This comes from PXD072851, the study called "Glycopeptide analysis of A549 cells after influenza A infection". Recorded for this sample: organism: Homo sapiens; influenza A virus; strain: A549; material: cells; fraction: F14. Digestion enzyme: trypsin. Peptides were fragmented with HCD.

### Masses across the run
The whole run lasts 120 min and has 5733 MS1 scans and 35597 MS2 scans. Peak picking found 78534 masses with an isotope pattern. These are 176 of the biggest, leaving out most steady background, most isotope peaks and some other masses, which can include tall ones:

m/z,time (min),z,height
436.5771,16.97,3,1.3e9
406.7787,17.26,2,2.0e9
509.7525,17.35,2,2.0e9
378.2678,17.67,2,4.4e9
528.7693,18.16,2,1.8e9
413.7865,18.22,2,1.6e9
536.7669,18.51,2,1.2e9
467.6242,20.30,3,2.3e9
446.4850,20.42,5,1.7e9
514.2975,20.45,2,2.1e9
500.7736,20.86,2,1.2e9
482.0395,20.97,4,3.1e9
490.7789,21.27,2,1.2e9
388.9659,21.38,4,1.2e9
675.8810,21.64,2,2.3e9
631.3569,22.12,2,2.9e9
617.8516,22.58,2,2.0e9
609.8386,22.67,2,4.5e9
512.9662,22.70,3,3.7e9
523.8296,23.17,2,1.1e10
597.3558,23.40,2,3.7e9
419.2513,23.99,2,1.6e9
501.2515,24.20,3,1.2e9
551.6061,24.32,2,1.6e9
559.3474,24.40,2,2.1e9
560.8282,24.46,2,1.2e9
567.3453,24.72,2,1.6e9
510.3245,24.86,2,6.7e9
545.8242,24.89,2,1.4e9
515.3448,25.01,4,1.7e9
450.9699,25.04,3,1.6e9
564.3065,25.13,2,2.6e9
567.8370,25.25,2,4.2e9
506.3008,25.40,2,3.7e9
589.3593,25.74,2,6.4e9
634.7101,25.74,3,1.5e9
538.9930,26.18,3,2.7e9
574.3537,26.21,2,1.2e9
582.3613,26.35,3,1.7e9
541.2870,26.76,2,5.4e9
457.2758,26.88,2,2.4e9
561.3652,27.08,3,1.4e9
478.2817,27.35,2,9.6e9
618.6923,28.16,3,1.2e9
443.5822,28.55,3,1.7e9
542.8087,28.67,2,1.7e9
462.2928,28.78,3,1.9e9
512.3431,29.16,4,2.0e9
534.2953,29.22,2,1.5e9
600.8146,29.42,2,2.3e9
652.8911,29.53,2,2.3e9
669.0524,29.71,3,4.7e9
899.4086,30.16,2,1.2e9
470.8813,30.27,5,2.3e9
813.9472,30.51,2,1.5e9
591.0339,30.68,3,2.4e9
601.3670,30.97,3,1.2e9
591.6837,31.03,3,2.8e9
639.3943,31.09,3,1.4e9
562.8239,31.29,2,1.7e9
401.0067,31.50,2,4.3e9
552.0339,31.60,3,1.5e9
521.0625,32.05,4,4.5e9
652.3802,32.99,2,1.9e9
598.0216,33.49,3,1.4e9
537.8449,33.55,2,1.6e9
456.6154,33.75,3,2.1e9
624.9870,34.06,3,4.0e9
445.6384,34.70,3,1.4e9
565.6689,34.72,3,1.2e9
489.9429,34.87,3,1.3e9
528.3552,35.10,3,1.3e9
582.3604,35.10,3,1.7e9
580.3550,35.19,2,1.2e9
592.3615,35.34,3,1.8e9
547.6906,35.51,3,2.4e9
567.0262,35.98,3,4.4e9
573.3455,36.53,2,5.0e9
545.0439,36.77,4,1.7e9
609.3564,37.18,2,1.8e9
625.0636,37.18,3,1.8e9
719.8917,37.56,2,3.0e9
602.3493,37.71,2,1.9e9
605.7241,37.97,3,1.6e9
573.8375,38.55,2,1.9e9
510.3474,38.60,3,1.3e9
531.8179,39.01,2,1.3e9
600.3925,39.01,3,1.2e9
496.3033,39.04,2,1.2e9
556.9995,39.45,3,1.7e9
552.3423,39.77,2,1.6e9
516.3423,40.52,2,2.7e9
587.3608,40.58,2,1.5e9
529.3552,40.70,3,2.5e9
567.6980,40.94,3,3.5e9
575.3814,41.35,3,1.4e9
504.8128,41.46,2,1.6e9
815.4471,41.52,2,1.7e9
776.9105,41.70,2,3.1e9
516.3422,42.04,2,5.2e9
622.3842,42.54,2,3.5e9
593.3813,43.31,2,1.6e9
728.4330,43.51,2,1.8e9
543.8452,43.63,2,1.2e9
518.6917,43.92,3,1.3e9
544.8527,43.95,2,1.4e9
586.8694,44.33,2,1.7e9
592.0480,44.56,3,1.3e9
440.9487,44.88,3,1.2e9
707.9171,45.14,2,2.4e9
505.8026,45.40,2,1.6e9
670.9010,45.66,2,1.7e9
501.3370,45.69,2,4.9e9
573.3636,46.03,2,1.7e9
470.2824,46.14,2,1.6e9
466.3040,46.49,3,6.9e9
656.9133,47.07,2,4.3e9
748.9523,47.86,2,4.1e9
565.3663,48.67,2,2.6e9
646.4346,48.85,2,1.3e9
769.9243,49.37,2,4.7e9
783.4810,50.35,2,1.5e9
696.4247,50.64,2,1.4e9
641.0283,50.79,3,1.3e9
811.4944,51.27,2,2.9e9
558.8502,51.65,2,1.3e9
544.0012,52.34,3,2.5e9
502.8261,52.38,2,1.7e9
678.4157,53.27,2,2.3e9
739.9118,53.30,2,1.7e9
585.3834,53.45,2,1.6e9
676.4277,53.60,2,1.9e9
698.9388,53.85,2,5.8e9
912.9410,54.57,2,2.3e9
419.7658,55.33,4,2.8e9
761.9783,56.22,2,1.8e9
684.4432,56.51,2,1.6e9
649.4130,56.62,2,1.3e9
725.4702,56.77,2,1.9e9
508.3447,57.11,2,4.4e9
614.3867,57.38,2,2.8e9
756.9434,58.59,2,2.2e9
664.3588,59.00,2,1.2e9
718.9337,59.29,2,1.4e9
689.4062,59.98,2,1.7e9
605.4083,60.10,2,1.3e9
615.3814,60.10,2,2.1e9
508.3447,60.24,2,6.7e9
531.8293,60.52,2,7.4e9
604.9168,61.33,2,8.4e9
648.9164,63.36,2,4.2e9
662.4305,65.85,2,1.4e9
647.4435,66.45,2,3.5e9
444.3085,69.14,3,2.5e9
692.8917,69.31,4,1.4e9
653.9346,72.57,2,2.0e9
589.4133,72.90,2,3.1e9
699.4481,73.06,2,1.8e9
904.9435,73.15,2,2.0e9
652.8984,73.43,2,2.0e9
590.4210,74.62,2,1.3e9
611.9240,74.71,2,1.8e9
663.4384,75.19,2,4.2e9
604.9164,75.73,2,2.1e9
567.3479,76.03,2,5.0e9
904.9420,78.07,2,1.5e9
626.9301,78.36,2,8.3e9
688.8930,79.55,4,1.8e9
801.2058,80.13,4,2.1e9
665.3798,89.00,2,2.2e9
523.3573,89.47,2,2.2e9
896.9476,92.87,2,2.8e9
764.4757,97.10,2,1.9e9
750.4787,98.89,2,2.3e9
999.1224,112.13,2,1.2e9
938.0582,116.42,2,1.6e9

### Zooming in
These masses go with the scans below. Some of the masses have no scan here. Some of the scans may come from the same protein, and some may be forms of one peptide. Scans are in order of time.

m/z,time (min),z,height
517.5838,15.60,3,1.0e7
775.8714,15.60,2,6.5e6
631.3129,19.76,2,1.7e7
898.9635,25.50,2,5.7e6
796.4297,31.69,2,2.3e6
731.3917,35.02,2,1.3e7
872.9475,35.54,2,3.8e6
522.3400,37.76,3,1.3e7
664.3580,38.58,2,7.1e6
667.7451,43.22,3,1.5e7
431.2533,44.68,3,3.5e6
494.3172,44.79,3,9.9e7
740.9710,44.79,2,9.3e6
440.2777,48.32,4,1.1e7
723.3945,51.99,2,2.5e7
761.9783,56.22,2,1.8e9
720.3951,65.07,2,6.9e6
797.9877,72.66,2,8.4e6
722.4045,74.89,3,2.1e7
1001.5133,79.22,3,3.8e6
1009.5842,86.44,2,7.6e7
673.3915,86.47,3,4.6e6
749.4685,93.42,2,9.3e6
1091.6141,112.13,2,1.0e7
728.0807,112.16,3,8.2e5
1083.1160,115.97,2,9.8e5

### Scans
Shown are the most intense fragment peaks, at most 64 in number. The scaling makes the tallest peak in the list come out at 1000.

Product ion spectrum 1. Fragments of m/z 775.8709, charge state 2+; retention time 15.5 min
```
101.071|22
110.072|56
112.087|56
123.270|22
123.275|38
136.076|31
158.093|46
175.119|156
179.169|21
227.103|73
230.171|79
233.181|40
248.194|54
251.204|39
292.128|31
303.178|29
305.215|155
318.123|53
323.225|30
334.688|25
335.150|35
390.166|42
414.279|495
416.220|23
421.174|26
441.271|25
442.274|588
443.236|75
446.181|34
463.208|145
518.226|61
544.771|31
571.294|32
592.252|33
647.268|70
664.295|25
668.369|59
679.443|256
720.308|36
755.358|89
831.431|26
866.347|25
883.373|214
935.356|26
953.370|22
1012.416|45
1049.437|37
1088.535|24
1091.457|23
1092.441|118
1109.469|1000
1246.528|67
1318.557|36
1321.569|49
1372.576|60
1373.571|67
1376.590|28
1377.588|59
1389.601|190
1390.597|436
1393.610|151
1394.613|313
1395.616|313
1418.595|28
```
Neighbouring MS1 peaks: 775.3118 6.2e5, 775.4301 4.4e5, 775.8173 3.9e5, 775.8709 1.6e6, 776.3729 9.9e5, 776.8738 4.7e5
Suggested sequence: (+304.21)-HPEYQEQC(+57.02)R - 99%
Source protein: Cytochrome P450 4F11 (CYP4F11, Q9HBI6)
Matched peaks: 175.12 is y1, 335.15 is y2, 463.21 is y3, 592.25 is y4, 720.31 is y5, 883.37 is y6, 1012.42 is y7, 1109.47 is y8, 442.27 is b1, 668.37 is b3, 831.43 is b4, 416.22 is b4^2, 1088.54 is b6, 544.77 is b6^2, 158.09 is y1-NH3, 318.12 is y2-NH3, 446.18 is y3-NH3, 866.35 is y6-NH3, 1091.46 is y8-H2O, 1092.44 is y8-NH3, 414.28 is a1, 227.10 is int(PE), 292.13 is int(YQ), 390.17 is int(PEY), 421.17 is int(EYQ), 518.23 is int(PEYQ), 647.27 is int(PEYQE), 101.07 is imm. Q, 110.07 is imm. H, 112.09 is imm. R-NH3, 136.08 is imm. Y, 305.22 is tag ion

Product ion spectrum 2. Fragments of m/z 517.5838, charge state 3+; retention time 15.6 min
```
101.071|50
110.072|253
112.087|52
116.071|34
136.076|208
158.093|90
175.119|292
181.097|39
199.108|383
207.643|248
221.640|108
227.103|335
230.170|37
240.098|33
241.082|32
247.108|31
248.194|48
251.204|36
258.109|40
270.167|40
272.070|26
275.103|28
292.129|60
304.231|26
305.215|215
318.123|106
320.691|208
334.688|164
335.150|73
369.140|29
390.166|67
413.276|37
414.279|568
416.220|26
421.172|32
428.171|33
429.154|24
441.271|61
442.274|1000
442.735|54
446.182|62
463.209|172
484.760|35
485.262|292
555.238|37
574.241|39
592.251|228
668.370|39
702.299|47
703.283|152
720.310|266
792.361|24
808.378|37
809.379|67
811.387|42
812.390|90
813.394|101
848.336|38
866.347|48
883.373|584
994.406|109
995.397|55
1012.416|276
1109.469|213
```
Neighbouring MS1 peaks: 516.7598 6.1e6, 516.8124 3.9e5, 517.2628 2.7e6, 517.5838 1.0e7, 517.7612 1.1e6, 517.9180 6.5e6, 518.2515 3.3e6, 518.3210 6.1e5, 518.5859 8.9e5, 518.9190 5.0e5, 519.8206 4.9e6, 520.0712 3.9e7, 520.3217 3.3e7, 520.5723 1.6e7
The same neutral mass as scan 1, in a different charge state and at about the same time. Shared peaks include that scan's y1, y2, y3, y4, y5, y6, y7 and y8.
Suggested sequence: (+304.21)-HPEYQEQC(+57.02)R - 99%
Source protein: Cytochrome P450 4F11 (CYP4F11, Q9HBI6)
Matched peaks: 175.12 is y1, 335.15 is y2, 463.21 is y3, 592.25 is y4, 720.31 is y5, 883.37 is y6, 1012.42 is y7, 1109.47 is y8, 555.24 is y8^2, 442.27 is b1, 221.64 is b1^2, 270.17 is b2^2, 668.37 is b3, 334.69 is b3^2, 416.22 is b4^2, 158.09 is y1-NH3, 318.12 is y2-NH3, 446.18 is y3-NH3, 574.24 is y4-H2O, 702.30 is y5-H2O, 703.28 is y5-NH3, 866.35 is y6-NH3, 994.41 is y7-H2O, 995.40 is y7-NH3, 414.28 is a1, 199.11 is int(PE-CO), 227.10 is int(PE), 240.10 is int(QE-H2O), 258.11 is int(QE), 292.13 is int(YQ), 390.17 is int(PEY), 421.17 is int(EYQ), 101.07 is imm. Q, 110.07 is imm. H, 112.09 is imm. R-NH3, 136.08 is imm. Y, 305.22 is tag ion

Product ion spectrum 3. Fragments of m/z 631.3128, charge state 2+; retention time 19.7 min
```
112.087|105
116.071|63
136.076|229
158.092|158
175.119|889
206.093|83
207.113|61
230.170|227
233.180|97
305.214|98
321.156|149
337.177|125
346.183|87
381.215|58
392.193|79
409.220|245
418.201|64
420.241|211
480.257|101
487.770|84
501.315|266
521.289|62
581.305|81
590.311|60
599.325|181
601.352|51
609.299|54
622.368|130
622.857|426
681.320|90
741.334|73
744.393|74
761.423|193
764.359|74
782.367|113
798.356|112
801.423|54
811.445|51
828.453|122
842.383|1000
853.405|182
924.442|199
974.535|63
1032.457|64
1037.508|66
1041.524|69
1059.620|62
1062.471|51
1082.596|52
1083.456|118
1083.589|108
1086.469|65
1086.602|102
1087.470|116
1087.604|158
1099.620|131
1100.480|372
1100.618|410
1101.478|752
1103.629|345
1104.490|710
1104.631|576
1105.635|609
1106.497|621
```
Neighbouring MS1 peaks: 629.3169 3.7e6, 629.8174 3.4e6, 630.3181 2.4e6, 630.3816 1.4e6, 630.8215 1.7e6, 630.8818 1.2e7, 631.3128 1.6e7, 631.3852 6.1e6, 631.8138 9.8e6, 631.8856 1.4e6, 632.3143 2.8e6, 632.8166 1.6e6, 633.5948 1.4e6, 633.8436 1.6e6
Suggested sequence: (+304.21)-DTC(+57.02)TAAYR - 99%
Source protein: Exocyst complex component 4 (EXOC4, Q96A65)
Matched peaks: 175.12 is y1, 409.22 is y3, 480.26 is y4, 581.31 is y5, 741.33 is y6, 842.38 is y7, 420.24 is b1, 521.29 is b2, 681.32 is b3, 782.37 is b4, 853.41 is b5, 924.44 is b6, 158.09 is y1-NH3, 321.16 is y2-NH3, 392.19 is y3-NH3, 764.36 is b4-H2O, 112.09 is imm. R-NH3, 136.08 is imm. Y, 305.21 is tag ion

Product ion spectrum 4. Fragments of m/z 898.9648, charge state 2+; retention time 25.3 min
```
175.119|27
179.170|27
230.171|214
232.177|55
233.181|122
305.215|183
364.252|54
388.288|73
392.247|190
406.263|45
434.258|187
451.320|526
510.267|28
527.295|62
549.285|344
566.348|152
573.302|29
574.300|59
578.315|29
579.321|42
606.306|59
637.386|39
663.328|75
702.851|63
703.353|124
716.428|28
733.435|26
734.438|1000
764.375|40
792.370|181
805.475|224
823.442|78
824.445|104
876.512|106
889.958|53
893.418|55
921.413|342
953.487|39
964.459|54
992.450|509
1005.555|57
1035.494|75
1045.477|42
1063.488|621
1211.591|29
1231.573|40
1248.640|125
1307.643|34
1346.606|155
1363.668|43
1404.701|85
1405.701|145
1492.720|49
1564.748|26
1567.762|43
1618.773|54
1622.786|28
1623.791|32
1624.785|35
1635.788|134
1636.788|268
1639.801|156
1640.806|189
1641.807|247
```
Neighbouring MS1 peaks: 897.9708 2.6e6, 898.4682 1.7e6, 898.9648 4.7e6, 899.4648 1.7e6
Suggested sequence: (+304.21)-EDGGEEAAPADK(+304.21) - 99%
Source protein: Retinoic acid-induced protein 1 (RAI1, Q7Z5J4)
Matched peaks: 451.32 is y1, 566.35 is y2, 637.39 is y3, 734.44 is y4, 805.48 is y5, 876.51 is y6, 1005.56 is y7, 1248.64 is y10, 1363.67 is y11, 434.26 is b1, 549.29 is b2, 606.31 is b3, 663.33 is b4, 792.37 is b5, 921.41 is b6, 992.45 is b7, 1063.49 is b8, 1231.57 is b10, 1346.61 is b11, 716.43 is y4-H2O, 1045.48 is b8-H2O, 406.26 is a1, 578.32 is a3, 764.38 is a5, 893.42 is a6, 964.46 is a7, 1035.49 is a8, 889.96 is precursor-H2O^2, 305.22 is tag ion

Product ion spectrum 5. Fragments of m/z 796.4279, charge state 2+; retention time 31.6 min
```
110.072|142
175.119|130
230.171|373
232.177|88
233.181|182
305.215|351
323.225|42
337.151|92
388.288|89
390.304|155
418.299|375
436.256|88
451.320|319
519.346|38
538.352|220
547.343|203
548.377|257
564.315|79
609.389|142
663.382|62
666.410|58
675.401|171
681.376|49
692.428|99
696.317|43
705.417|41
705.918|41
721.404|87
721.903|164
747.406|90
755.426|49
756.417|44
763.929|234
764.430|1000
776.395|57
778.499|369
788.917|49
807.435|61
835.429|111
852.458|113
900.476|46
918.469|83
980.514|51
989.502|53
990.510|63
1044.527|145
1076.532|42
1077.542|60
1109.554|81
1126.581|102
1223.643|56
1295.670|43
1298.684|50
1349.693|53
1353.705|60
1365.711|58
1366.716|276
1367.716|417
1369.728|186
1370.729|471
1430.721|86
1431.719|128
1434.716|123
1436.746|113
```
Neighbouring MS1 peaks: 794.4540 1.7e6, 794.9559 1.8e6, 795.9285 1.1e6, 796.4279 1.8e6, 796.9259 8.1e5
Suggested sequence: (+304.21)-LEQC(+57.02)M(+15.99)ASK(+304.21) picked at isotope +1 - 99%
Source protein: Exocyst complex component 4 (EXOC4, Q96A65)
Matched peaks: 451.32 is y1, 538.35 is y2, 609.39 is y3, 756.42 is y4, 1044.53 is y6, 418.30 is b1, 547.34 is b2, 675.40 is b3, 835.43 is b4, 692.43 is y4-CH4SO, 852.46 is y5-CH4SO, 980.51 is y6-CH4SO, 1109.55 is y7-CH4SO, 918.47 is b5-CH4SO, 989.50 is b6-CH4SO, 1076.53 is b7-CH4SO, 390.30 is a1, 519.35 is a2, 807.44 is a4, 763.93 is precursor-CH4SO^2, 305.22 is tag ion, 764.43 is precursor-CH4SO^2+i, 990.51 is b6-CH4SO+i, 1077.54 is b7-CH4SO+i

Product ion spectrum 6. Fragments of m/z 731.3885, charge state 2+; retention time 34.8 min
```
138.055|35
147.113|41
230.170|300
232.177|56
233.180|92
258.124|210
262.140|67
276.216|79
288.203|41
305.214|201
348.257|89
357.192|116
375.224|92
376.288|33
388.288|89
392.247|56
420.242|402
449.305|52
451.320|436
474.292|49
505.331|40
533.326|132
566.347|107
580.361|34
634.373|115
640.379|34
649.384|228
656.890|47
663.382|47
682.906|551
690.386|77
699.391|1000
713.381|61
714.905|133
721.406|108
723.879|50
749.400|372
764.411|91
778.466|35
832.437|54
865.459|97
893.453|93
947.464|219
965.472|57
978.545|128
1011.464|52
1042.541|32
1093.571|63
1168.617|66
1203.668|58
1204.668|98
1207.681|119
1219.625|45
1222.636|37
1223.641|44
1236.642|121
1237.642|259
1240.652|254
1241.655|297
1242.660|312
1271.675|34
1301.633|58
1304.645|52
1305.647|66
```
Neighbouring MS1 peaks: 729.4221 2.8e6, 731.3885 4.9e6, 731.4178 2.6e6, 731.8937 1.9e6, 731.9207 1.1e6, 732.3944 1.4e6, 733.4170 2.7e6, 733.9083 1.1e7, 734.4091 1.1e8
Suggested sequence: (+304.21)-DLTDM(+15.99)DK(+304.21) - 90%
Source protein: Cell division cycle protein 27 homolog (CDC27, P30260)
Matched peaks: 451.32 is y1, 566.35 is y2, 713.38 is y3, 1042.54 is y6, 420.24 is b1, 533.33 is b2, 634.37 is b3, 749.40 is b4, 1011.46 is b6, 649.38 is y3-CH4SO, 764.41 is y4-CH4SO, 865.46 is y5-CH4SO, 978.55 is y6-CH4SO, 832.44 is b5-CH4SO, 947.46 is b6-CH4SO, 392.25 is a1, 505.33 is a2, 721.41 is a4, 699.39 is precursor-CH4SO^2, 305.21 is tag ion

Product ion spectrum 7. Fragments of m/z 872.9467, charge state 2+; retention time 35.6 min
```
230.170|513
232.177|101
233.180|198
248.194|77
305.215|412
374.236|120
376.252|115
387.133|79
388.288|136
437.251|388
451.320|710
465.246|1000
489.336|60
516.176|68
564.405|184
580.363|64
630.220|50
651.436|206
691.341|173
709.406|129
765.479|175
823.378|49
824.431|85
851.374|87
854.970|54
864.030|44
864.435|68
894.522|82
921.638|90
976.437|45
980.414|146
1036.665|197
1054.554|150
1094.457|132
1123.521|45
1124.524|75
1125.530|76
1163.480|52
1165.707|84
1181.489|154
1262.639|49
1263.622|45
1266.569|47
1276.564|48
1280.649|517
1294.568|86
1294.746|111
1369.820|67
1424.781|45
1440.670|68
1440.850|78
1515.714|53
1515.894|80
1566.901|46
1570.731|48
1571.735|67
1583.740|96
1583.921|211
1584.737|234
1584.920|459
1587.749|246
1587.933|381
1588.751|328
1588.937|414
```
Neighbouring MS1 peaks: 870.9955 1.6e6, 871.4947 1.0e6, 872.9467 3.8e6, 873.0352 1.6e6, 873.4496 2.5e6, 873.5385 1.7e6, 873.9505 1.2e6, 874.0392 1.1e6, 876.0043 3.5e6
Suggested sequence: (+304.21)-C(+57.02)PEC(+57.02)ENSLK(+304.21) - 99%
Source protein: Tetratricopeptide repeat protein 17 (TTC17, Q96AE7)
Matched peaks: 451.32 is y1, 564.41 is y2, 651.44 is y3, 765.48 is y4, 894.52 is y5, 1054.55 is y6, 1280.65 is y8, 465.25 is b1, 691.34 is b3, 851.37 is b4, 980.41 is b5, 1094.46 is b6, 1181.49 is b7, 1294.57 is b8, 374.24 is y4-H2O^2, 1262.64 is y8-H2O, 1263.62 is y8-NH3, 1163.48 is b7-H2O, 1276.56 is b8-H2O, 437.25 is a1, 823.38 is a4, 864.44 is precursor-NH3^2, 387.13 is int(PEC(+57.02)), 516.18 is int(PEC(+57.02)E), 630.22 is int(PEC(+57.02)EN), 305.22 is tag ion
Another precursor seems to contribute: (+304.21)-ALK(+304.21)DEEK(+304.21), 2+, precursor 873.04. Ions: 489.34 is b2, 580.36 is y2, 709.41 is y3, 824.43 is y4, 921.64 is b3, 1036.67 is b4, 1165.71 is b5, 1294.75 is b6, 1369.82 is y6

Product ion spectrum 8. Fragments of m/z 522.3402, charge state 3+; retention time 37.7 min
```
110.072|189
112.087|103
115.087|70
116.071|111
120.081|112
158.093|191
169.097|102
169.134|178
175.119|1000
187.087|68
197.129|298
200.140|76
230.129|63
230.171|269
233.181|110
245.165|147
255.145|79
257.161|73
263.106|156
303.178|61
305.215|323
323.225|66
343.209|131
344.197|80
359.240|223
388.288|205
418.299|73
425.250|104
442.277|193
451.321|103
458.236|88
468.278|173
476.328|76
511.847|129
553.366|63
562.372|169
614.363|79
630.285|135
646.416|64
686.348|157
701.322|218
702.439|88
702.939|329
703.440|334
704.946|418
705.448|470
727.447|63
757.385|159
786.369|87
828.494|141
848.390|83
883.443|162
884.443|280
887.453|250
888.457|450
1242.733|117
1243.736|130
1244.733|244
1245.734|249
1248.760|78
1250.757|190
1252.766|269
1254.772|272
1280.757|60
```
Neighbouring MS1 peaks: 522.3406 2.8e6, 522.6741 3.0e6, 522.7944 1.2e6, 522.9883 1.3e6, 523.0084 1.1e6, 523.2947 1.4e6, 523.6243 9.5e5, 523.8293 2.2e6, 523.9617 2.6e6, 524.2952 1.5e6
Suggested sequence: (+304.21)-K(+304.21)TLATPAVR - 99%
Source protein: Lipoamide acyltransferase component of branched-chain alpha-keto acid dehydrogenase complex, mitochondrial (DBT, P11182)
Matched peaks: 175.12 is y1, 442.28 is y4, 614.36 is y6, 727.45 is y7, 828.49 is y8, 476.33 is b3^2, 511.85 is b4^2, 562.37 is b5^2, 646.42 is b7^2, 158.09 is y1-NH3, 257.16 is y2-NH3, 425.25 is y4-NH3, 553.37 is b5-H2O^2, 112.09 is imm. R-NH3, 305.22 is tag ion

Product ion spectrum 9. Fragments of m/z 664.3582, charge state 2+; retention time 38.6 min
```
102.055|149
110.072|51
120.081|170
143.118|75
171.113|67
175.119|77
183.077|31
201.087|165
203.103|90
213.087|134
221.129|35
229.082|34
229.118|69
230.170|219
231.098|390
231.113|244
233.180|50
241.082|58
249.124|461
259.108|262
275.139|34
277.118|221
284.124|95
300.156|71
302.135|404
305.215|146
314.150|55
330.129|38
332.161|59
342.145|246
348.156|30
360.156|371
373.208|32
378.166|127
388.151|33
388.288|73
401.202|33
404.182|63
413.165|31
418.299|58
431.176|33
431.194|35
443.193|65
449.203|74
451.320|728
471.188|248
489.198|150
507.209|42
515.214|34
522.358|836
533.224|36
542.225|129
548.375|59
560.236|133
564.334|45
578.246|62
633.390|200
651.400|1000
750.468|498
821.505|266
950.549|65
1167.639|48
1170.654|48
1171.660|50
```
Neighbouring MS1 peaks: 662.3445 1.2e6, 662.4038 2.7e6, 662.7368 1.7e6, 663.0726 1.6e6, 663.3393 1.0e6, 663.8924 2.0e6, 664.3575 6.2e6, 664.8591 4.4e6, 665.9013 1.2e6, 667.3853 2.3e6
Suggested sequence: EFTEAVEAK(+304.21) - 99%
Source protein: Prohibitin 1 (PHB1, P35232)
Matched peaks: 451.32 is y1, 522.36 is y2, 651.40 is y3, 750.47 is y4, 821.51 is y5, 950.55 is y6, 277.12 is b2, 378.17 is b3, 507.21 is b4, 578.25 is b5, 633.39 is y3-H2O, 259.11 is b2-H2O, 360.16 is b3-H2O, 489.20 is b4-H2O, 560.24 is b5-H2O, 102.06 is a1, 249.12 is a2, 143.12 is int(AV-CO), 171.11 is int(AV), 183.08 is int(EA-H2O), 201.09 is int(EA), 203.10 is int(TE-CO), 213.09 is int(TE-H2O), 229.12 is int(VE), 231.10 is int(TE), 284.12 is int(TEA-H2O), 300.16 is int(EAV), 302.14 is int(TEA), 401.20 is int(TEAV), 449.20 is int(FTEA), 120.08 is imm. F, 305.22 is tag ion

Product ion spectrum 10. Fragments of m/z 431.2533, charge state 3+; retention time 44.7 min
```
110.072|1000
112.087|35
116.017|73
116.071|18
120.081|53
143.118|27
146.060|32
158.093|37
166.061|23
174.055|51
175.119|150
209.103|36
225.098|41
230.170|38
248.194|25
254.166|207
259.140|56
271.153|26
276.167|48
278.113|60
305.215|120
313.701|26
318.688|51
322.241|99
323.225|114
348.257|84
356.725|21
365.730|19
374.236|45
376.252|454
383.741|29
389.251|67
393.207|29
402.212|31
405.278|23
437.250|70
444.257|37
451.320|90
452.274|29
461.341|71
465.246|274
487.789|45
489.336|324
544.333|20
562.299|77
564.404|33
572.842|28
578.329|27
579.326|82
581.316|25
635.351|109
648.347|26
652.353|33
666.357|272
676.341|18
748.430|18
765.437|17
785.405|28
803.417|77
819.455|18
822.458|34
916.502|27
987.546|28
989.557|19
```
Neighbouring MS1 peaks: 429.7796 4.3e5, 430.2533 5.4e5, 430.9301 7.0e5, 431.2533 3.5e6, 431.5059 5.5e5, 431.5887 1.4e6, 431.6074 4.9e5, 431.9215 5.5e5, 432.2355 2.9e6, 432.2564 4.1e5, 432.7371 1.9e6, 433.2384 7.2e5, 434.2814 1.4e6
Suggested sequence: (+304.21)-AIHSW(+3.99)LTR - 90%
Source protein: Proteasome subunit beta type-4 (PSMB4, P28070)
Matched peaks: 175.12 is y1, 276.17 is y2, 389.25 is y3, 579.33 is y4, 666.36 is y5, 803.42 is y6, 402.21 is y6^2, 916.50 is y7, 376.25 is b1, 489.34 is b2, 313.70 is b3^2, 158.09 is y1-NH3, 259.14 is y2-NH3, 562.30 is y4-NH3, 648.35 is y5-H2O, 785.41 is y6-H2O, 393.21 is y6-H2O^2, 348.26 is a1, 461.34 is a2, 225.10 is int(HS), 278.11 is int(SW(+3.99)), 110.07 is imm. H, 112.09 is imm. R-NH3, 305.22 is tag ion

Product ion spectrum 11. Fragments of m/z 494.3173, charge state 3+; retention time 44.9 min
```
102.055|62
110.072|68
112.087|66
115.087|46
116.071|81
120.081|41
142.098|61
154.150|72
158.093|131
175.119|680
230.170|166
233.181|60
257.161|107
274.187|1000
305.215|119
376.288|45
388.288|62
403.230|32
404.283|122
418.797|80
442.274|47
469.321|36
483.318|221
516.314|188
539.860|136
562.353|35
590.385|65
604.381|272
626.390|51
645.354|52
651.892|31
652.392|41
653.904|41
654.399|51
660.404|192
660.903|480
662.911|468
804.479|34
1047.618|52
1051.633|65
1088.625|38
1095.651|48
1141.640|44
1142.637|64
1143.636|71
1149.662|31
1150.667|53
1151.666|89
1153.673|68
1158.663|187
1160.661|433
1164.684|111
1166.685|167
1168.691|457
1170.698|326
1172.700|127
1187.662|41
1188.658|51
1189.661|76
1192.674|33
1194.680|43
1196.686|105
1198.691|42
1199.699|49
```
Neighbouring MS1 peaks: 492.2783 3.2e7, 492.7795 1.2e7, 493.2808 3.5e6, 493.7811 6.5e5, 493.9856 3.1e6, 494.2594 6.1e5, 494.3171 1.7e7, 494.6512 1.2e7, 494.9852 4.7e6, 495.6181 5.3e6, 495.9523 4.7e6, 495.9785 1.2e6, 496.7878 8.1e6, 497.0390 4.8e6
Suggested sequence: (+304.21)-VK(+304.21)ELEVR - 99%
Source protein: Tetratricopeptide repeat protein 17 (TTC17, Q96AE7) (or a close relative)
Matched peaks: 175.12 is y1, 274.19 is y2, 403.23 is y3, 516.31 is y4, 645.35 is y5, 404.28 is b1, 418.80 is b2^2, 483.32 is b3^2, 539.86 is b4^2, 604.38 is b5^2, 158.09 is y1-NH3, 257.16 is y2-NH3, 376.29 is a1, 804.48 is int(K(+304.21)ELE), 102.06 is imm. E, 112.09 is imm. R-NH3, 305.22 is tag ion

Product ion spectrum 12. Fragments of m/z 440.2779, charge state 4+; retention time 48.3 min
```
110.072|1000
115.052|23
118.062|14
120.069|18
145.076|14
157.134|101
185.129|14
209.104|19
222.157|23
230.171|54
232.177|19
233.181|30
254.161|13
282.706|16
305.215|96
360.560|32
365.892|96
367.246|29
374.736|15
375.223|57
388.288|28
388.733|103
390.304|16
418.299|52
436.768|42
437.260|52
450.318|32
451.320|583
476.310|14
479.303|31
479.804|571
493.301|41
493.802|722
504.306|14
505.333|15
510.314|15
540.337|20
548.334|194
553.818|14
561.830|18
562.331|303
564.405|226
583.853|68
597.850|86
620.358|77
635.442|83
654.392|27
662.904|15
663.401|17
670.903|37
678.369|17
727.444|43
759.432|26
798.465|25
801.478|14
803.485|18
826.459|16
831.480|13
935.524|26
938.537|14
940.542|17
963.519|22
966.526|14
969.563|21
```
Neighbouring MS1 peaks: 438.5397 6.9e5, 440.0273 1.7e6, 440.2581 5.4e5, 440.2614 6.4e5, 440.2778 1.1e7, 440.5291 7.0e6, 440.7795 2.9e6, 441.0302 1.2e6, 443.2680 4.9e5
Suggested sequence: (+304.21)-LSDRPLHALK(+304.21) - 99%
Source protein: Retinoic acid-induced protein 1 (RAI1, Q7Z5J4)
Matched peaks: 451.32 is y1, 564.41 is y2, 282.71 is y2^2, 635.44 is y3, 670.90 is y9^2, 418.30 is b1, 505.33 is b2, 620.36 is b3, 388.73 is b4^2, 437.26 is b5^2, 493.80 is b6^2, 562.33 is b7^2, 375.22 is b7^3, 597.85 is b8^2, 654.39 is b9^2, 759.43 is b4-NH3, 969.56 is b6-NH3, 553.82 is b7-NH3^2, 390.30 is a1, 157.13 is int(AL-CO), 185.13 is int(AL), 209.10 is int(HA), 254.16 is int(RP), 367.25 is int(RPL), 504.31 is int(RPLH), 110.07 is imm. H, 305.22 is tag ion

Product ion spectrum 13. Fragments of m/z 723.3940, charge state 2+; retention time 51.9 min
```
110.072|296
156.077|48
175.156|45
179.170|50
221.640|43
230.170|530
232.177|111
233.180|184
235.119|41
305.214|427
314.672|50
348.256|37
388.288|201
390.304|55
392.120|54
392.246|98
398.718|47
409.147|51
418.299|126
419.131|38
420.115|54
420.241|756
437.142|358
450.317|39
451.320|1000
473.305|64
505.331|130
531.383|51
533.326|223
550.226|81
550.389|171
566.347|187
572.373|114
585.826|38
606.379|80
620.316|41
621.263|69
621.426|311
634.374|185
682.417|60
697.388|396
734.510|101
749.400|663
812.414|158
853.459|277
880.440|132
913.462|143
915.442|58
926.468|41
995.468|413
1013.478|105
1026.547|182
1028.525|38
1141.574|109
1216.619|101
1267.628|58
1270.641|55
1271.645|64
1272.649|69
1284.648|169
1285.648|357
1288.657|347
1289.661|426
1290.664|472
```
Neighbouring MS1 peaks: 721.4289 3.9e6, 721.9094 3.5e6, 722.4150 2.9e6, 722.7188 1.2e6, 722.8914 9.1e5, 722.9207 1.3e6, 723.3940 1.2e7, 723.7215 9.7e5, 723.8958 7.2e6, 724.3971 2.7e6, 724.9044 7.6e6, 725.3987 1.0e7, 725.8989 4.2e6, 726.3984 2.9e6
Against scan 6, the neutral mass is about 15.99 Da lighter. The peaks in common include that scan's b1, b2, b3, b4, y1 and y2. Moved by the same mass: that scan's b6 to 995.47, y3 to 697.39, y6 to 1026.55.
Suggested sequence: (+304.21)-DLTDMDK(+304.21) - 99%
Source protein: Cell division cycle protein 27 homolog (CDC27, P30260)
Matched peaks: 451.32 is y1, 566.35 is y2, 697.39 is y3, 812.41 is y4, 913.46 is y5, 1026.55 is y6, 420.24 is b1, 533.33 is b2, 634.37 is b3, 749.40 is b4, 880.44 is b5, 995.47 is b6, 392.25 is a1, 505.33 is a2, 606.38 is a3, 305.21 is tag ion

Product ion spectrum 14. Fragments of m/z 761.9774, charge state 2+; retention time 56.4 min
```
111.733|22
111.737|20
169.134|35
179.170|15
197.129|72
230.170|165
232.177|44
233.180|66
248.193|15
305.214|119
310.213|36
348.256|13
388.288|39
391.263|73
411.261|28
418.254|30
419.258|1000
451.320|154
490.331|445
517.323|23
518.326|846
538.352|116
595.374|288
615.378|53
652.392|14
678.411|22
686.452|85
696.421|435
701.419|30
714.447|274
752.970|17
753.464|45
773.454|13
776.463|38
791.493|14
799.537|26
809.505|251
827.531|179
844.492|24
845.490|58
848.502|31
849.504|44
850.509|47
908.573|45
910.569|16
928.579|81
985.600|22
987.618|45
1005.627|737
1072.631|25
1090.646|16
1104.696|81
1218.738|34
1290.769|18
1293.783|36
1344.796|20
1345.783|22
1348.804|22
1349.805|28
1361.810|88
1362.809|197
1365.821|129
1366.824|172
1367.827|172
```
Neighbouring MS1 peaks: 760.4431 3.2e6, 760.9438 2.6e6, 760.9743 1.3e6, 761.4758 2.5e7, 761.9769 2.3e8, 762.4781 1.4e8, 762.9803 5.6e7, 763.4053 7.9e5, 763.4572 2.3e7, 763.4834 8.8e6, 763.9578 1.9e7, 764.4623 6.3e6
Suggested sequence: (+304.21)-NVPVITGSK(+304.21) - 99%
Source protein: Prohibitin 1 (PHB1, P35232)
Matched peaks: 451.32 is y1, 538.35 is y2, 595.37 is y3, 696.42 is y4, 809.51 is y5, 908.57 is y6, 1005.63 is y7, 1104.70 is y8, 419.26 is b1, 518.33 is b2, 615.38 is b3, 714.45 is b4, 827.53 is b5, 928.58 is b6, 985.60 is b7, 1072.63 is b8, 678.41 is y4-H2O, 791.49 is y5-H2O, 987.62 is y7-H2O, 910.57 is b6-H2O, 391.26 is a1, 490.33 is a2, 686.45 is a4, 799.54 is a5, 752.97 is precursor-H2O^2, 753.46 is precursor-NH3^2, 169.13 is int(VP-CO), 197.13 is int(VP), 310.21 is int(PVI), 411.26 is int(PVIT), 305.21 is tag ion

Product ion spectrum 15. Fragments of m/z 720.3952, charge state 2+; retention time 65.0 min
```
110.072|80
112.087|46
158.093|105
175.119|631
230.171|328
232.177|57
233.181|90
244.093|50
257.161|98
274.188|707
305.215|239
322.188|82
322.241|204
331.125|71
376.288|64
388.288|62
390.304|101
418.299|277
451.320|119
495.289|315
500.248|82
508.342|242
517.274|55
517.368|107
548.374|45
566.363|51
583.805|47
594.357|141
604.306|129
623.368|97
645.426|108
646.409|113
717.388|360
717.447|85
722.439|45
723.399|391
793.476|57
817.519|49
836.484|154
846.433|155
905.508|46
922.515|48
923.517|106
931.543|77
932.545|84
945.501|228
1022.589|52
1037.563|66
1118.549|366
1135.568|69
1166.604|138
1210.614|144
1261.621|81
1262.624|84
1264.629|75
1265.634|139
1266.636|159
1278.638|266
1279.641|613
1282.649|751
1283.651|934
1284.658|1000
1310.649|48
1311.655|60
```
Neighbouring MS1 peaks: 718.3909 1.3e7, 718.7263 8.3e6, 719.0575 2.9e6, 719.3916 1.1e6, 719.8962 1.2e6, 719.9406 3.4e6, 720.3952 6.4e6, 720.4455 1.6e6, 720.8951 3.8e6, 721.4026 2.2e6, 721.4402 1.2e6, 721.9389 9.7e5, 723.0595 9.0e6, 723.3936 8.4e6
Suggested sequence: (+304.21)-W(+3.99)VEISNEVR - 90%
Source protein: Nucleolar transcription factor 1 (UBTF, P17480)
Matched peaks: 175.12 is y1, 274.19 is y2, 517.27 is y4, 604.31 is y5, 717.39 is y6, 846.43 is y7, 945.50 is y8, 495.29 is b1, 594.36 is b2, 723.40 is b3, 836.48 is b4, 923.52 is b5, 1037.56 is b6, 1166.60 is b7, 158.09 is y1-NH3, 257.16 is y2-NH3, 500.25 is y4-NH3, 905.51 is b5-H2O, 566.36 is a2, 331.13 is int(SNE), 112.09 is imm. R-NH3, 305.22 is tag ion

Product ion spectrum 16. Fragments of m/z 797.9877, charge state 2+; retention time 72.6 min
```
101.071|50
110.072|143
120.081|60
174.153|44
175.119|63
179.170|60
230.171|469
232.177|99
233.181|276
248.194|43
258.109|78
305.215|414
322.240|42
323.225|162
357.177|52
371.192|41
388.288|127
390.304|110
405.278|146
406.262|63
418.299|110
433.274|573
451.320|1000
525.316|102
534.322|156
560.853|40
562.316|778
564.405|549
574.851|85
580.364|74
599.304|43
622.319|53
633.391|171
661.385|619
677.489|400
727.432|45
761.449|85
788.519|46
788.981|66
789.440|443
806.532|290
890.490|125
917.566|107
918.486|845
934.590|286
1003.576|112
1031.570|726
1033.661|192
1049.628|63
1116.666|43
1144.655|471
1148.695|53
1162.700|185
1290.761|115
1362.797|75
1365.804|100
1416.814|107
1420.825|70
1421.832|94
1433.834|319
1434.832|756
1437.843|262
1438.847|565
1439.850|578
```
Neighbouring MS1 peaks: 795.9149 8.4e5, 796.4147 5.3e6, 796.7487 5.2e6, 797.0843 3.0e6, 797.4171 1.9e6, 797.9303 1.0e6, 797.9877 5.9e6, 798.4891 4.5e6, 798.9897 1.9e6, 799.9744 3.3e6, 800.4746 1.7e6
Suggested sequence: (+304.21)-QEVQELLK(+304.21) - 99%
Source protein: Cytochrome P450 4F11 (CYP4F11, Q9HBI6) (or a close relative)
Matched peaks: 451.32 is y1, 564.41 is y2, 677.49 is y3, 806.53 is y4, 934.59 is y5, 1033.66 is y6, 1162.70 is y7, 433.27 is b1, 562.32 is b2, 661.39 is b3, 789.44 is b4, 918.49 is b5, 1031.57 is b6, 1144.66 is b7, 788.52 is y4-H2O, 917.57 is y5-NH3, 405.28 is a1, 534.32 is a2, 633.39 is a3, 761.45 is a4, 890.49 is a5, 1003.58 is a6, 1116.67 is a7, 788.98 is precursor-H2O^2, 258.11 is int(QE), 357.18 is int(EVQ), 371.19 is int(QEL), 101.07 is imm. Q, 305.22 is tag ion

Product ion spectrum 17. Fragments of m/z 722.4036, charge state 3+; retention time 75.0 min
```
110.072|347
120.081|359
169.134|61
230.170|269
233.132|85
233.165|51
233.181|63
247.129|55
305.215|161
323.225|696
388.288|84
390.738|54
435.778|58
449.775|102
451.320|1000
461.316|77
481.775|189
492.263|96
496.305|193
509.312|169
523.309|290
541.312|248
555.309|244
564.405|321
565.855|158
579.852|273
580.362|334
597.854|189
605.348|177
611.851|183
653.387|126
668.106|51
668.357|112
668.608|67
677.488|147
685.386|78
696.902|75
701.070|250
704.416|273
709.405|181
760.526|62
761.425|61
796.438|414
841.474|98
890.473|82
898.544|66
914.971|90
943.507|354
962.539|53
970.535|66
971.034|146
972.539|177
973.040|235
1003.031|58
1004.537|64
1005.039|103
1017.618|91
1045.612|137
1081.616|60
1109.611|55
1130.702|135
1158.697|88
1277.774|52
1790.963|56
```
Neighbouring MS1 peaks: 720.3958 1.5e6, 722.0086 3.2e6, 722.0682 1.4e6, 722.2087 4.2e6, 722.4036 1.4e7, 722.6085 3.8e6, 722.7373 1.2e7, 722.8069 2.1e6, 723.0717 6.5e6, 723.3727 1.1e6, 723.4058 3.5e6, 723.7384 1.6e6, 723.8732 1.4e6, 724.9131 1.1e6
Suggested sequence: (+304.21)-RPVSAM(+15.99)FIFSEEK(+304.21) - 99%
Source protein: Nucleolar transcription factor 1 (UBTF, P17480)
Matched peaks: 451.32 is y1, 580.36 is y2, 709.41 is y3, 796.44 is y4, 943.51 is y5, 461.32 is b1, 962.54 is b6, 481.78 is b6^2, 1109.61 is b7, 555.31 is b7^2, 611.85 is b8^2, 685.39 is b9^2, 898.54 is b6-CH4SO, 1045.61 is b7-CH4SO, 1158.70 is b8-CH4SO, 1081.62 is a7, 701.07 is precursor-CH4SO^3, 120.08 is imm. F, 305.22 is tag ion

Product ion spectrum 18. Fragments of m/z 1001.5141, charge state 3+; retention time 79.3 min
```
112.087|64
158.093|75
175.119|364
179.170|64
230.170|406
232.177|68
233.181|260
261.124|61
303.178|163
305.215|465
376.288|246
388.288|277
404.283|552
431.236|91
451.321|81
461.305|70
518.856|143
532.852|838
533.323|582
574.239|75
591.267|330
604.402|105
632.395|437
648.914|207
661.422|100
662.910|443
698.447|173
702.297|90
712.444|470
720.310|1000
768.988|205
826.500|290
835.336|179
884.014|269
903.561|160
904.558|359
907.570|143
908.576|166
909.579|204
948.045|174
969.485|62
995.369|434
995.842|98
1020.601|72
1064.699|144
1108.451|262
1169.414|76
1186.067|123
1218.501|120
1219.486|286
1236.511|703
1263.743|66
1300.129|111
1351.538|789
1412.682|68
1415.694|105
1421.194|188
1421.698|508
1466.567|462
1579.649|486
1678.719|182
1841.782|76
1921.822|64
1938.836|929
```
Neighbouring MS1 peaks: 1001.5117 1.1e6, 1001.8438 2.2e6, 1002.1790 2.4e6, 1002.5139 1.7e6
Suggested sequence: (+304.21)-VEVK(+304.21)PYVLDDQLC(+57.02)DEC(+57.02)QGAR - 99%
Source protein: Cytoplasmic polyadenylation element-binding protein 4 (CPEB4, Q17RY0)
Matched peaks: 175.12 is y1, 303.18 is y3, 431.24 is y4, 591.27 is y5, 720.31 is y6, 835.34 is y7, 995.37 is y8, 1108.45 is y9, 1236.51 is y10, 1351.54 is y11, 1466.57 is y12, 1579.65 is y13, 1678.72 is y14, 1841.78 is y15, 1938.84 is y16, 1186.07 is y17^2, 1300.13 is y19^2, 404.28 is b1, 533.32 is b2, 632.40 is b3, 1064.70 is b4, 532.85 is b4^2, 662.91 is b6^2, 712.44 is b7^2, 768.99 is b8^2, 826.50 is b9^2, 884.01 is b10^2, 948.05 is b11^2, 158.09 is y1-NH3, 574.24 is y5-NH3, 702.30 is y6-H2O, 1218.50 is y10-H2O, 1219.49 is y10-NH3, 1921.82 is y16-NH3, 376.29 is a1, 604.40 is a3, 995.84 is precursor-NH3^3, 261.12 is int(PY), 661.42 is int(EVK(+304.21)), 112.09 is imm. R-NH3, 305.22 is tag ion

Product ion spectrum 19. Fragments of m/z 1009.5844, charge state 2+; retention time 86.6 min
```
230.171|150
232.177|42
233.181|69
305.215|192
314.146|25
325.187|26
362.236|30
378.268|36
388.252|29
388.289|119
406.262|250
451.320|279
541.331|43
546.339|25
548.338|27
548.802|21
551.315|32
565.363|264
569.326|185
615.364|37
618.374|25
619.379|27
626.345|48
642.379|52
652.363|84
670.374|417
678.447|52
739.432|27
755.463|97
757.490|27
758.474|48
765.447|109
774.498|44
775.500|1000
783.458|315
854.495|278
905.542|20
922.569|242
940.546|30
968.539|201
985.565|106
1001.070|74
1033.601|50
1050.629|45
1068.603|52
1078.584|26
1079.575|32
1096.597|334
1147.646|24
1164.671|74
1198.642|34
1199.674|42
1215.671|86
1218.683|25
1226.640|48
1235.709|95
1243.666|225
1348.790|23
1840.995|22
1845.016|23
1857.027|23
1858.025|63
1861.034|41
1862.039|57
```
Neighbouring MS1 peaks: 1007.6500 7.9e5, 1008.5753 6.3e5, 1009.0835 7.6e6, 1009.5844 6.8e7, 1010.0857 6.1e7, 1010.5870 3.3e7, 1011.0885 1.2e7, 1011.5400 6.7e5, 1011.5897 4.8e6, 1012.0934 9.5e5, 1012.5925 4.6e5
Suggested sequence: (+304.21)-TYTIANQFPLNK(+304.21) - 99%
Source protein: Phenylalanine--tRNA ligase beta subunit (FARSB, Q9NSD9)
Matched peaks: 451.32 is y1, 565.36 is y2, 678.45 is y3, 775.50 is y4, 922.57 is y5, 1050.63 is y6, 1164.67 is y7, 1235.71 is y8, 1348.79 is y9, 406.26 is b1, 569.33 is b2, 670.37 is b3, 783.46 is b4, 854.50 is b5, 968.54 is b6, 1096.60 is b7, 1243.67 is b8, 548.34 is y2-NH3, 757.49 is y4-H2O, 758.47 is y4-NH3, 905.54 is y5-NH3, 1033.60 is y6-NH3, 1147.65 is y7-NH3, 1218.68 is y8-NH3, 551.32 is b2-H2O, 652.36 is b3-H2O, 765.45 is b4-H2O, 1078.58 is b7-H2O, 1079.58 is b7-NH3, 1226.64 is b8-NH3, 378.27 is a1, 541.33 is a2, 642.38 is a3, 755.46 is a4, 940.55 is a6, 1068.60 is a7, 1215.67 is a8, 1001.07 is precursor-NH3^2, 314.15 is int(ANQ), 325.19 is int(PLN), 305.22 is tag ion

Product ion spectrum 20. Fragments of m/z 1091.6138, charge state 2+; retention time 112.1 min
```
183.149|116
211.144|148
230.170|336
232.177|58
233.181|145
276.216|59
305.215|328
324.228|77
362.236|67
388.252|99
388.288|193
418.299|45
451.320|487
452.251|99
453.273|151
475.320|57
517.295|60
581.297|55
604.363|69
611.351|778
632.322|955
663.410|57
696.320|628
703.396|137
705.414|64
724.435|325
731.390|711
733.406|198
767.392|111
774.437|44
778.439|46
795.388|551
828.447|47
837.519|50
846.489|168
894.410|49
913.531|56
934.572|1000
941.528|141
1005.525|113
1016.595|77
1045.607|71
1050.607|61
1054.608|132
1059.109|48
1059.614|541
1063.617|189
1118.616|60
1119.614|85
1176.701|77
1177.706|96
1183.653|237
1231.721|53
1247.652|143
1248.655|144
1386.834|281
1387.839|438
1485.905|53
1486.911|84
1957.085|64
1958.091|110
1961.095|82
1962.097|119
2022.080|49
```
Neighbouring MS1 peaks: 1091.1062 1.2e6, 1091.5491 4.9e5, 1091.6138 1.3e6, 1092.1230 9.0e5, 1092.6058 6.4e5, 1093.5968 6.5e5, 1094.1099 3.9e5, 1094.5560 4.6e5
Suggested sequence: (+304.21)-M(+15.99)EDVPLLEPLIC(+57.02)K(+304.21) picked at isotope +1 - 99%
Source protein: WD repeat-containing protein 20 (WDR20, Q8TBZ3)
Matched peaks: 451.32 is y1, 611.35 is y2, 724.44 is y3, 837.52 is y4, 934.57 is y5, 1063.62 is y6, 1176.70 is y7, 1386.83 is y9, 1485.91 is y10, 452.25 is b1, 581.30 is b2, 696.32 is b3, 795.39 is b4, 1005.53 is b6, 1118.62 is b7, 1247.65 is b8, 1045.61 is y6-H2O, 517.30 is b2-CH4SO, 632.32 is b3-CH4SO, 731.39 is b4-CH4SO, 828.45 is b5-CH4SO, 941.53 is b6-CH4SO, 1054.61 is b7-CH4SO, 1183.65 is b8-CH4SO, 767.39 is a4, 1059.11 is precursor-CH4SO^2, 183.15 is int(PL-CO), 211.14 is int(PL), 324.23 is int(PLL), 453.27 is int(PLLE), 663.41 is int(PLLEPL), 305.22 is tag ion, 1059.61 is precursor-CH4SO^2+i, 1119.61 is b7+i, 1177.71 is y7+i, 1248.66 is b8+i, 1387.84 is y9+i, 1486.91 is y10+i

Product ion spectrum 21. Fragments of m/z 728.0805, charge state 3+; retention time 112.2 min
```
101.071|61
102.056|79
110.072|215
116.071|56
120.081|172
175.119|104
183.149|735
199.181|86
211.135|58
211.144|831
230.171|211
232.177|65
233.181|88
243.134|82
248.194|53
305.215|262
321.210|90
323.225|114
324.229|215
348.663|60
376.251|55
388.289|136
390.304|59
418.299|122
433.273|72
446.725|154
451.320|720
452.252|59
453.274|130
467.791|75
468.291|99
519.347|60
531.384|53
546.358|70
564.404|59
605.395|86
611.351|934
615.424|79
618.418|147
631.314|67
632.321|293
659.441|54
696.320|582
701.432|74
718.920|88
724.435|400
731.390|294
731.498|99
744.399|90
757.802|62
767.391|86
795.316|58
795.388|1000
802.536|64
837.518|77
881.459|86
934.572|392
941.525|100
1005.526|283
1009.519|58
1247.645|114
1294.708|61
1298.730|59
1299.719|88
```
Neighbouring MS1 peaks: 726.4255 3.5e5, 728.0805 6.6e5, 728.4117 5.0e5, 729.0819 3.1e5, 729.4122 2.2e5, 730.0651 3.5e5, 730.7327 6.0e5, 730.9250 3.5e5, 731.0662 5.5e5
Suggested sequence: (+304.21)-M(+15.99)EDVPLLEPLIC(+57.02)K(+304.21) picked at isotope +1 - 99%
Source protein: WD repeat-containing protein 20 (WDR20, Q8TBZ3)
Matched peaks: 451.32 is y1, 611.35 is y2, 724.44 is y3, 837.52 is y4, 934.57 is y5, 467.79 is y5^2, 452.25 is b1, 696.32 is b3, 795.39 is b4, 1005.53 is b6, 1247.65 is b8, 632.32 is b3-CH4SO, 731.39 is b4-CH4SO, 941.53 is b6-CH4SO, 767.39 is a4, 183.15 is int(PL-CO), 211.14 is int(PL), 243.13 is int(LE), 324.23 is int(PLL), 453.27 is int(PLLE), 102.06 is imm. E, 305.22 is tag ion, 468.29 is y5^2+i

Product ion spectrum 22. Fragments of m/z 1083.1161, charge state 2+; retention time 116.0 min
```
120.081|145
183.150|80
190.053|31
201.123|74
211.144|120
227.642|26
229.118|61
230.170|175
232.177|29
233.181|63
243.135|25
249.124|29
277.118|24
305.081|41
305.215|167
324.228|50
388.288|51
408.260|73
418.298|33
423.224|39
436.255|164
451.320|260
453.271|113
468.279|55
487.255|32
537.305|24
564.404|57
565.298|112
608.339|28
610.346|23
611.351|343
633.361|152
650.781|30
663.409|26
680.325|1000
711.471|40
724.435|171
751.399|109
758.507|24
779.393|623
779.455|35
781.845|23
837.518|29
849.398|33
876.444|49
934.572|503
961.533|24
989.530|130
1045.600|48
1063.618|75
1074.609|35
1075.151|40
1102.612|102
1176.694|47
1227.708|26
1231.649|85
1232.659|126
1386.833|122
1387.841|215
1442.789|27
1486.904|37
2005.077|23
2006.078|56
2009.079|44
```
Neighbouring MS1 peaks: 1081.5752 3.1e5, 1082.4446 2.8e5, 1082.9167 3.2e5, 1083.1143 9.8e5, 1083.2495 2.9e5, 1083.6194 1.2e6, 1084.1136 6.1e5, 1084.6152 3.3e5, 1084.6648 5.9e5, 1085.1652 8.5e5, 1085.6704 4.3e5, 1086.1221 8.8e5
Suggested sequence: (+304.21)-MEDVPLLEPLIC(+57.02)K(+304.21) - 99%
Source protein: WD repeat-containing protein 20 (WDR20, Q8TBZ3)
Matched peaks: 451.32 is y1, 611.35 is y2, 724.44 is y3, 837.52 is y4, 934.57 is y5, 1063.62 is y6, 1176.69 is y7, 1386.83 is y9, 436.26 is b1, 565.30 is b2, 680.33 is b3, 779.39 is b4, 876.44 is b5, 989.53 is b6, 1102.61 is b7, 1231.65 is b8, 1045.60 is y6-H2O, 408.26 is a1, 537.31 is a2, 751.40 is a4, 961.53 is a6, 1074.61 is precursor-NH3^2, 183.15 is int(PL-CO), 211.14 is int(PL), 243.14 is int(LE), 324.23 is int(PLL), 453.27 is int(PLLE), 663.41 is int(PLLEPL), 305.22 is tag ion, 1232.66 is b8+i

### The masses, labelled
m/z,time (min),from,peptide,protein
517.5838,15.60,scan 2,(+304.21)-HPEYQEQC(+57.02)R,CYP4F11
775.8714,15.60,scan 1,(+304.21)-HPEYQEQC(+57.02)R,CYP4F11
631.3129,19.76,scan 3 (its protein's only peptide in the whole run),(+304.21)-DTC(+57.02)TAAYR,EXOC4 (rests on one peptide)
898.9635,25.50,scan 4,(+304.21)-EDGGEEAAPADK(+304.21),RAI1
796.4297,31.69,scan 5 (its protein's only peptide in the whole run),(+304.21)-LEQC(+57.02)M(+15.99)ASK(+304.21) picked at isotope +1,EXOC4 (rests on one peptide)
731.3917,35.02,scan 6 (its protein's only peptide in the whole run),(+304.21)-DLTDM(+15.99)DK(+304.21),CDC27 (rests on one peptide)
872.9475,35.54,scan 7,(+304.21)-C(+57.02)PEC(+57.02)ENSLK(+304.21),TTC17
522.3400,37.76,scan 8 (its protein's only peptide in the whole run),(+304.21)-K(+304.21)TLATPAVR,DBT (rests on one peptide)
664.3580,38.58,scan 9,EFTEAVEAK(+304.21),PHB1
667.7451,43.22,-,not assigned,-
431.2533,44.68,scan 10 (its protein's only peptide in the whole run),(+304.21)-AIHSW(+3.99)LTR,PSMB4 (rests on one peptide)
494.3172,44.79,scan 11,(+304.21)-VK(+304.21)ELEVR,TTC17 (or a close relative)
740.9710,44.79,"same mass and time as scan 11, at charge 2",(+304.21)-VK(+304.21)ELEVR,TTC17 (or a close relative)
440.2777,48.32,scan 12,(+304.21)-LSDRPLHALK(+304.21),RAI1
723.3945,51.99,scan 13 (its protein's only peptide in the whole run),(+304.21)-DLTDMDK(+304.21),CDC27 (rests on one peptide)
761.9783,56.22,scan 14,(+304.21)-NVPVITGSK(+304.21),PHB1
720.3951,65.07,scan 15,(+304.21)-W(+3.99)VEISNEVR,UBTF
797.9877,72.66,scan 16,(+304.21)-QEVQELLK(+304.21),CYP4F11 (or a close relative)
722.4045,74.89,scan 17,(+304.21)-RPVSAM(+15.99)FIFSEEK(+304.21),UBTF
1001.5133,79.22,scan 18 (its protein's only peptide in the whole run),(+304.21)-VEVK(+304.21)PYVLDDQLC(+57.02)DEC(+57.02)QGAR,CPEB4 (rests on one peptide)
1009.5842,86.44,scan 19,(+304.21)-TYTIANQFPLNK(+304.21),FARSB
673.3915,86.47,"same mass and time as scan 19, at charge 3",(+304.21)-TYTIANQFPLNK(+304.21),FARSB
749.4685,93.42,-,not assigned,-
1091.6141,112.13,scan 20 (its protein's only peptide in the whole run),(+304.21)-M(+15.99)EDVPLLEPLIC(+57.02)K(+304.21) picked at isotope +1,WDR20 (rests on one peptide)
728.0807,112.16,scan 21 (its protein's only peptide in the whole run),(+304.21)-M(+15.99)EDVPLLEPLIC(+57.02)K(+304.21) picked at isotope +1,WDR20 (rests on one peptide)
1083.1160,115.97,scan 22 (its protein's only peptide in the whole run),(+304.21)-MEDVPLLEPLIC(+57.02)K(+304.21),WDR20 (rests on one peptide)

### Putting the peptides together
- Scans 1, 2 and 16: 2 peptides of Cytochrome P450 4F11 (CYP4F11, Q9HBI6). These scans cover residues 347-363 of its 524 residues. 1 of the peptides could also come from a close relative.
- Scans 3 and 5: 2 peptides of Exocyst complex component 4 (EXOC4, Q96A65). These scans cover residues 141-148 and 617-624 of its 974 residues.
- Scans 4 and 12: 2 peptides of Retinoic acid-induced protein 1 (RAI1, Q7Z5J4). These scans cover residues 1214-1223 and 1790-1801 of its 1906 residues.
- Scans 7 and 11: 2 peptides of Tetratricopeptide repeat protein 17 (TTC17, Q96AE7). These scans cover residues 567-573 and 722-730 of its 1141 residues. 1 of the peptides could also come from a close relative.
- Scans 9 and 14: 2 peptides of Prohibitin 1 (PHB1, P35232). These scans cover residues 75-83 and 178-186 of its 272 residues.
- Scans 15 and 17: 2 peptides of Nucleolar transcription factor 1 (UBTF, P17480). These scans cover residues 72-80 and 409-421 of its 764 residues.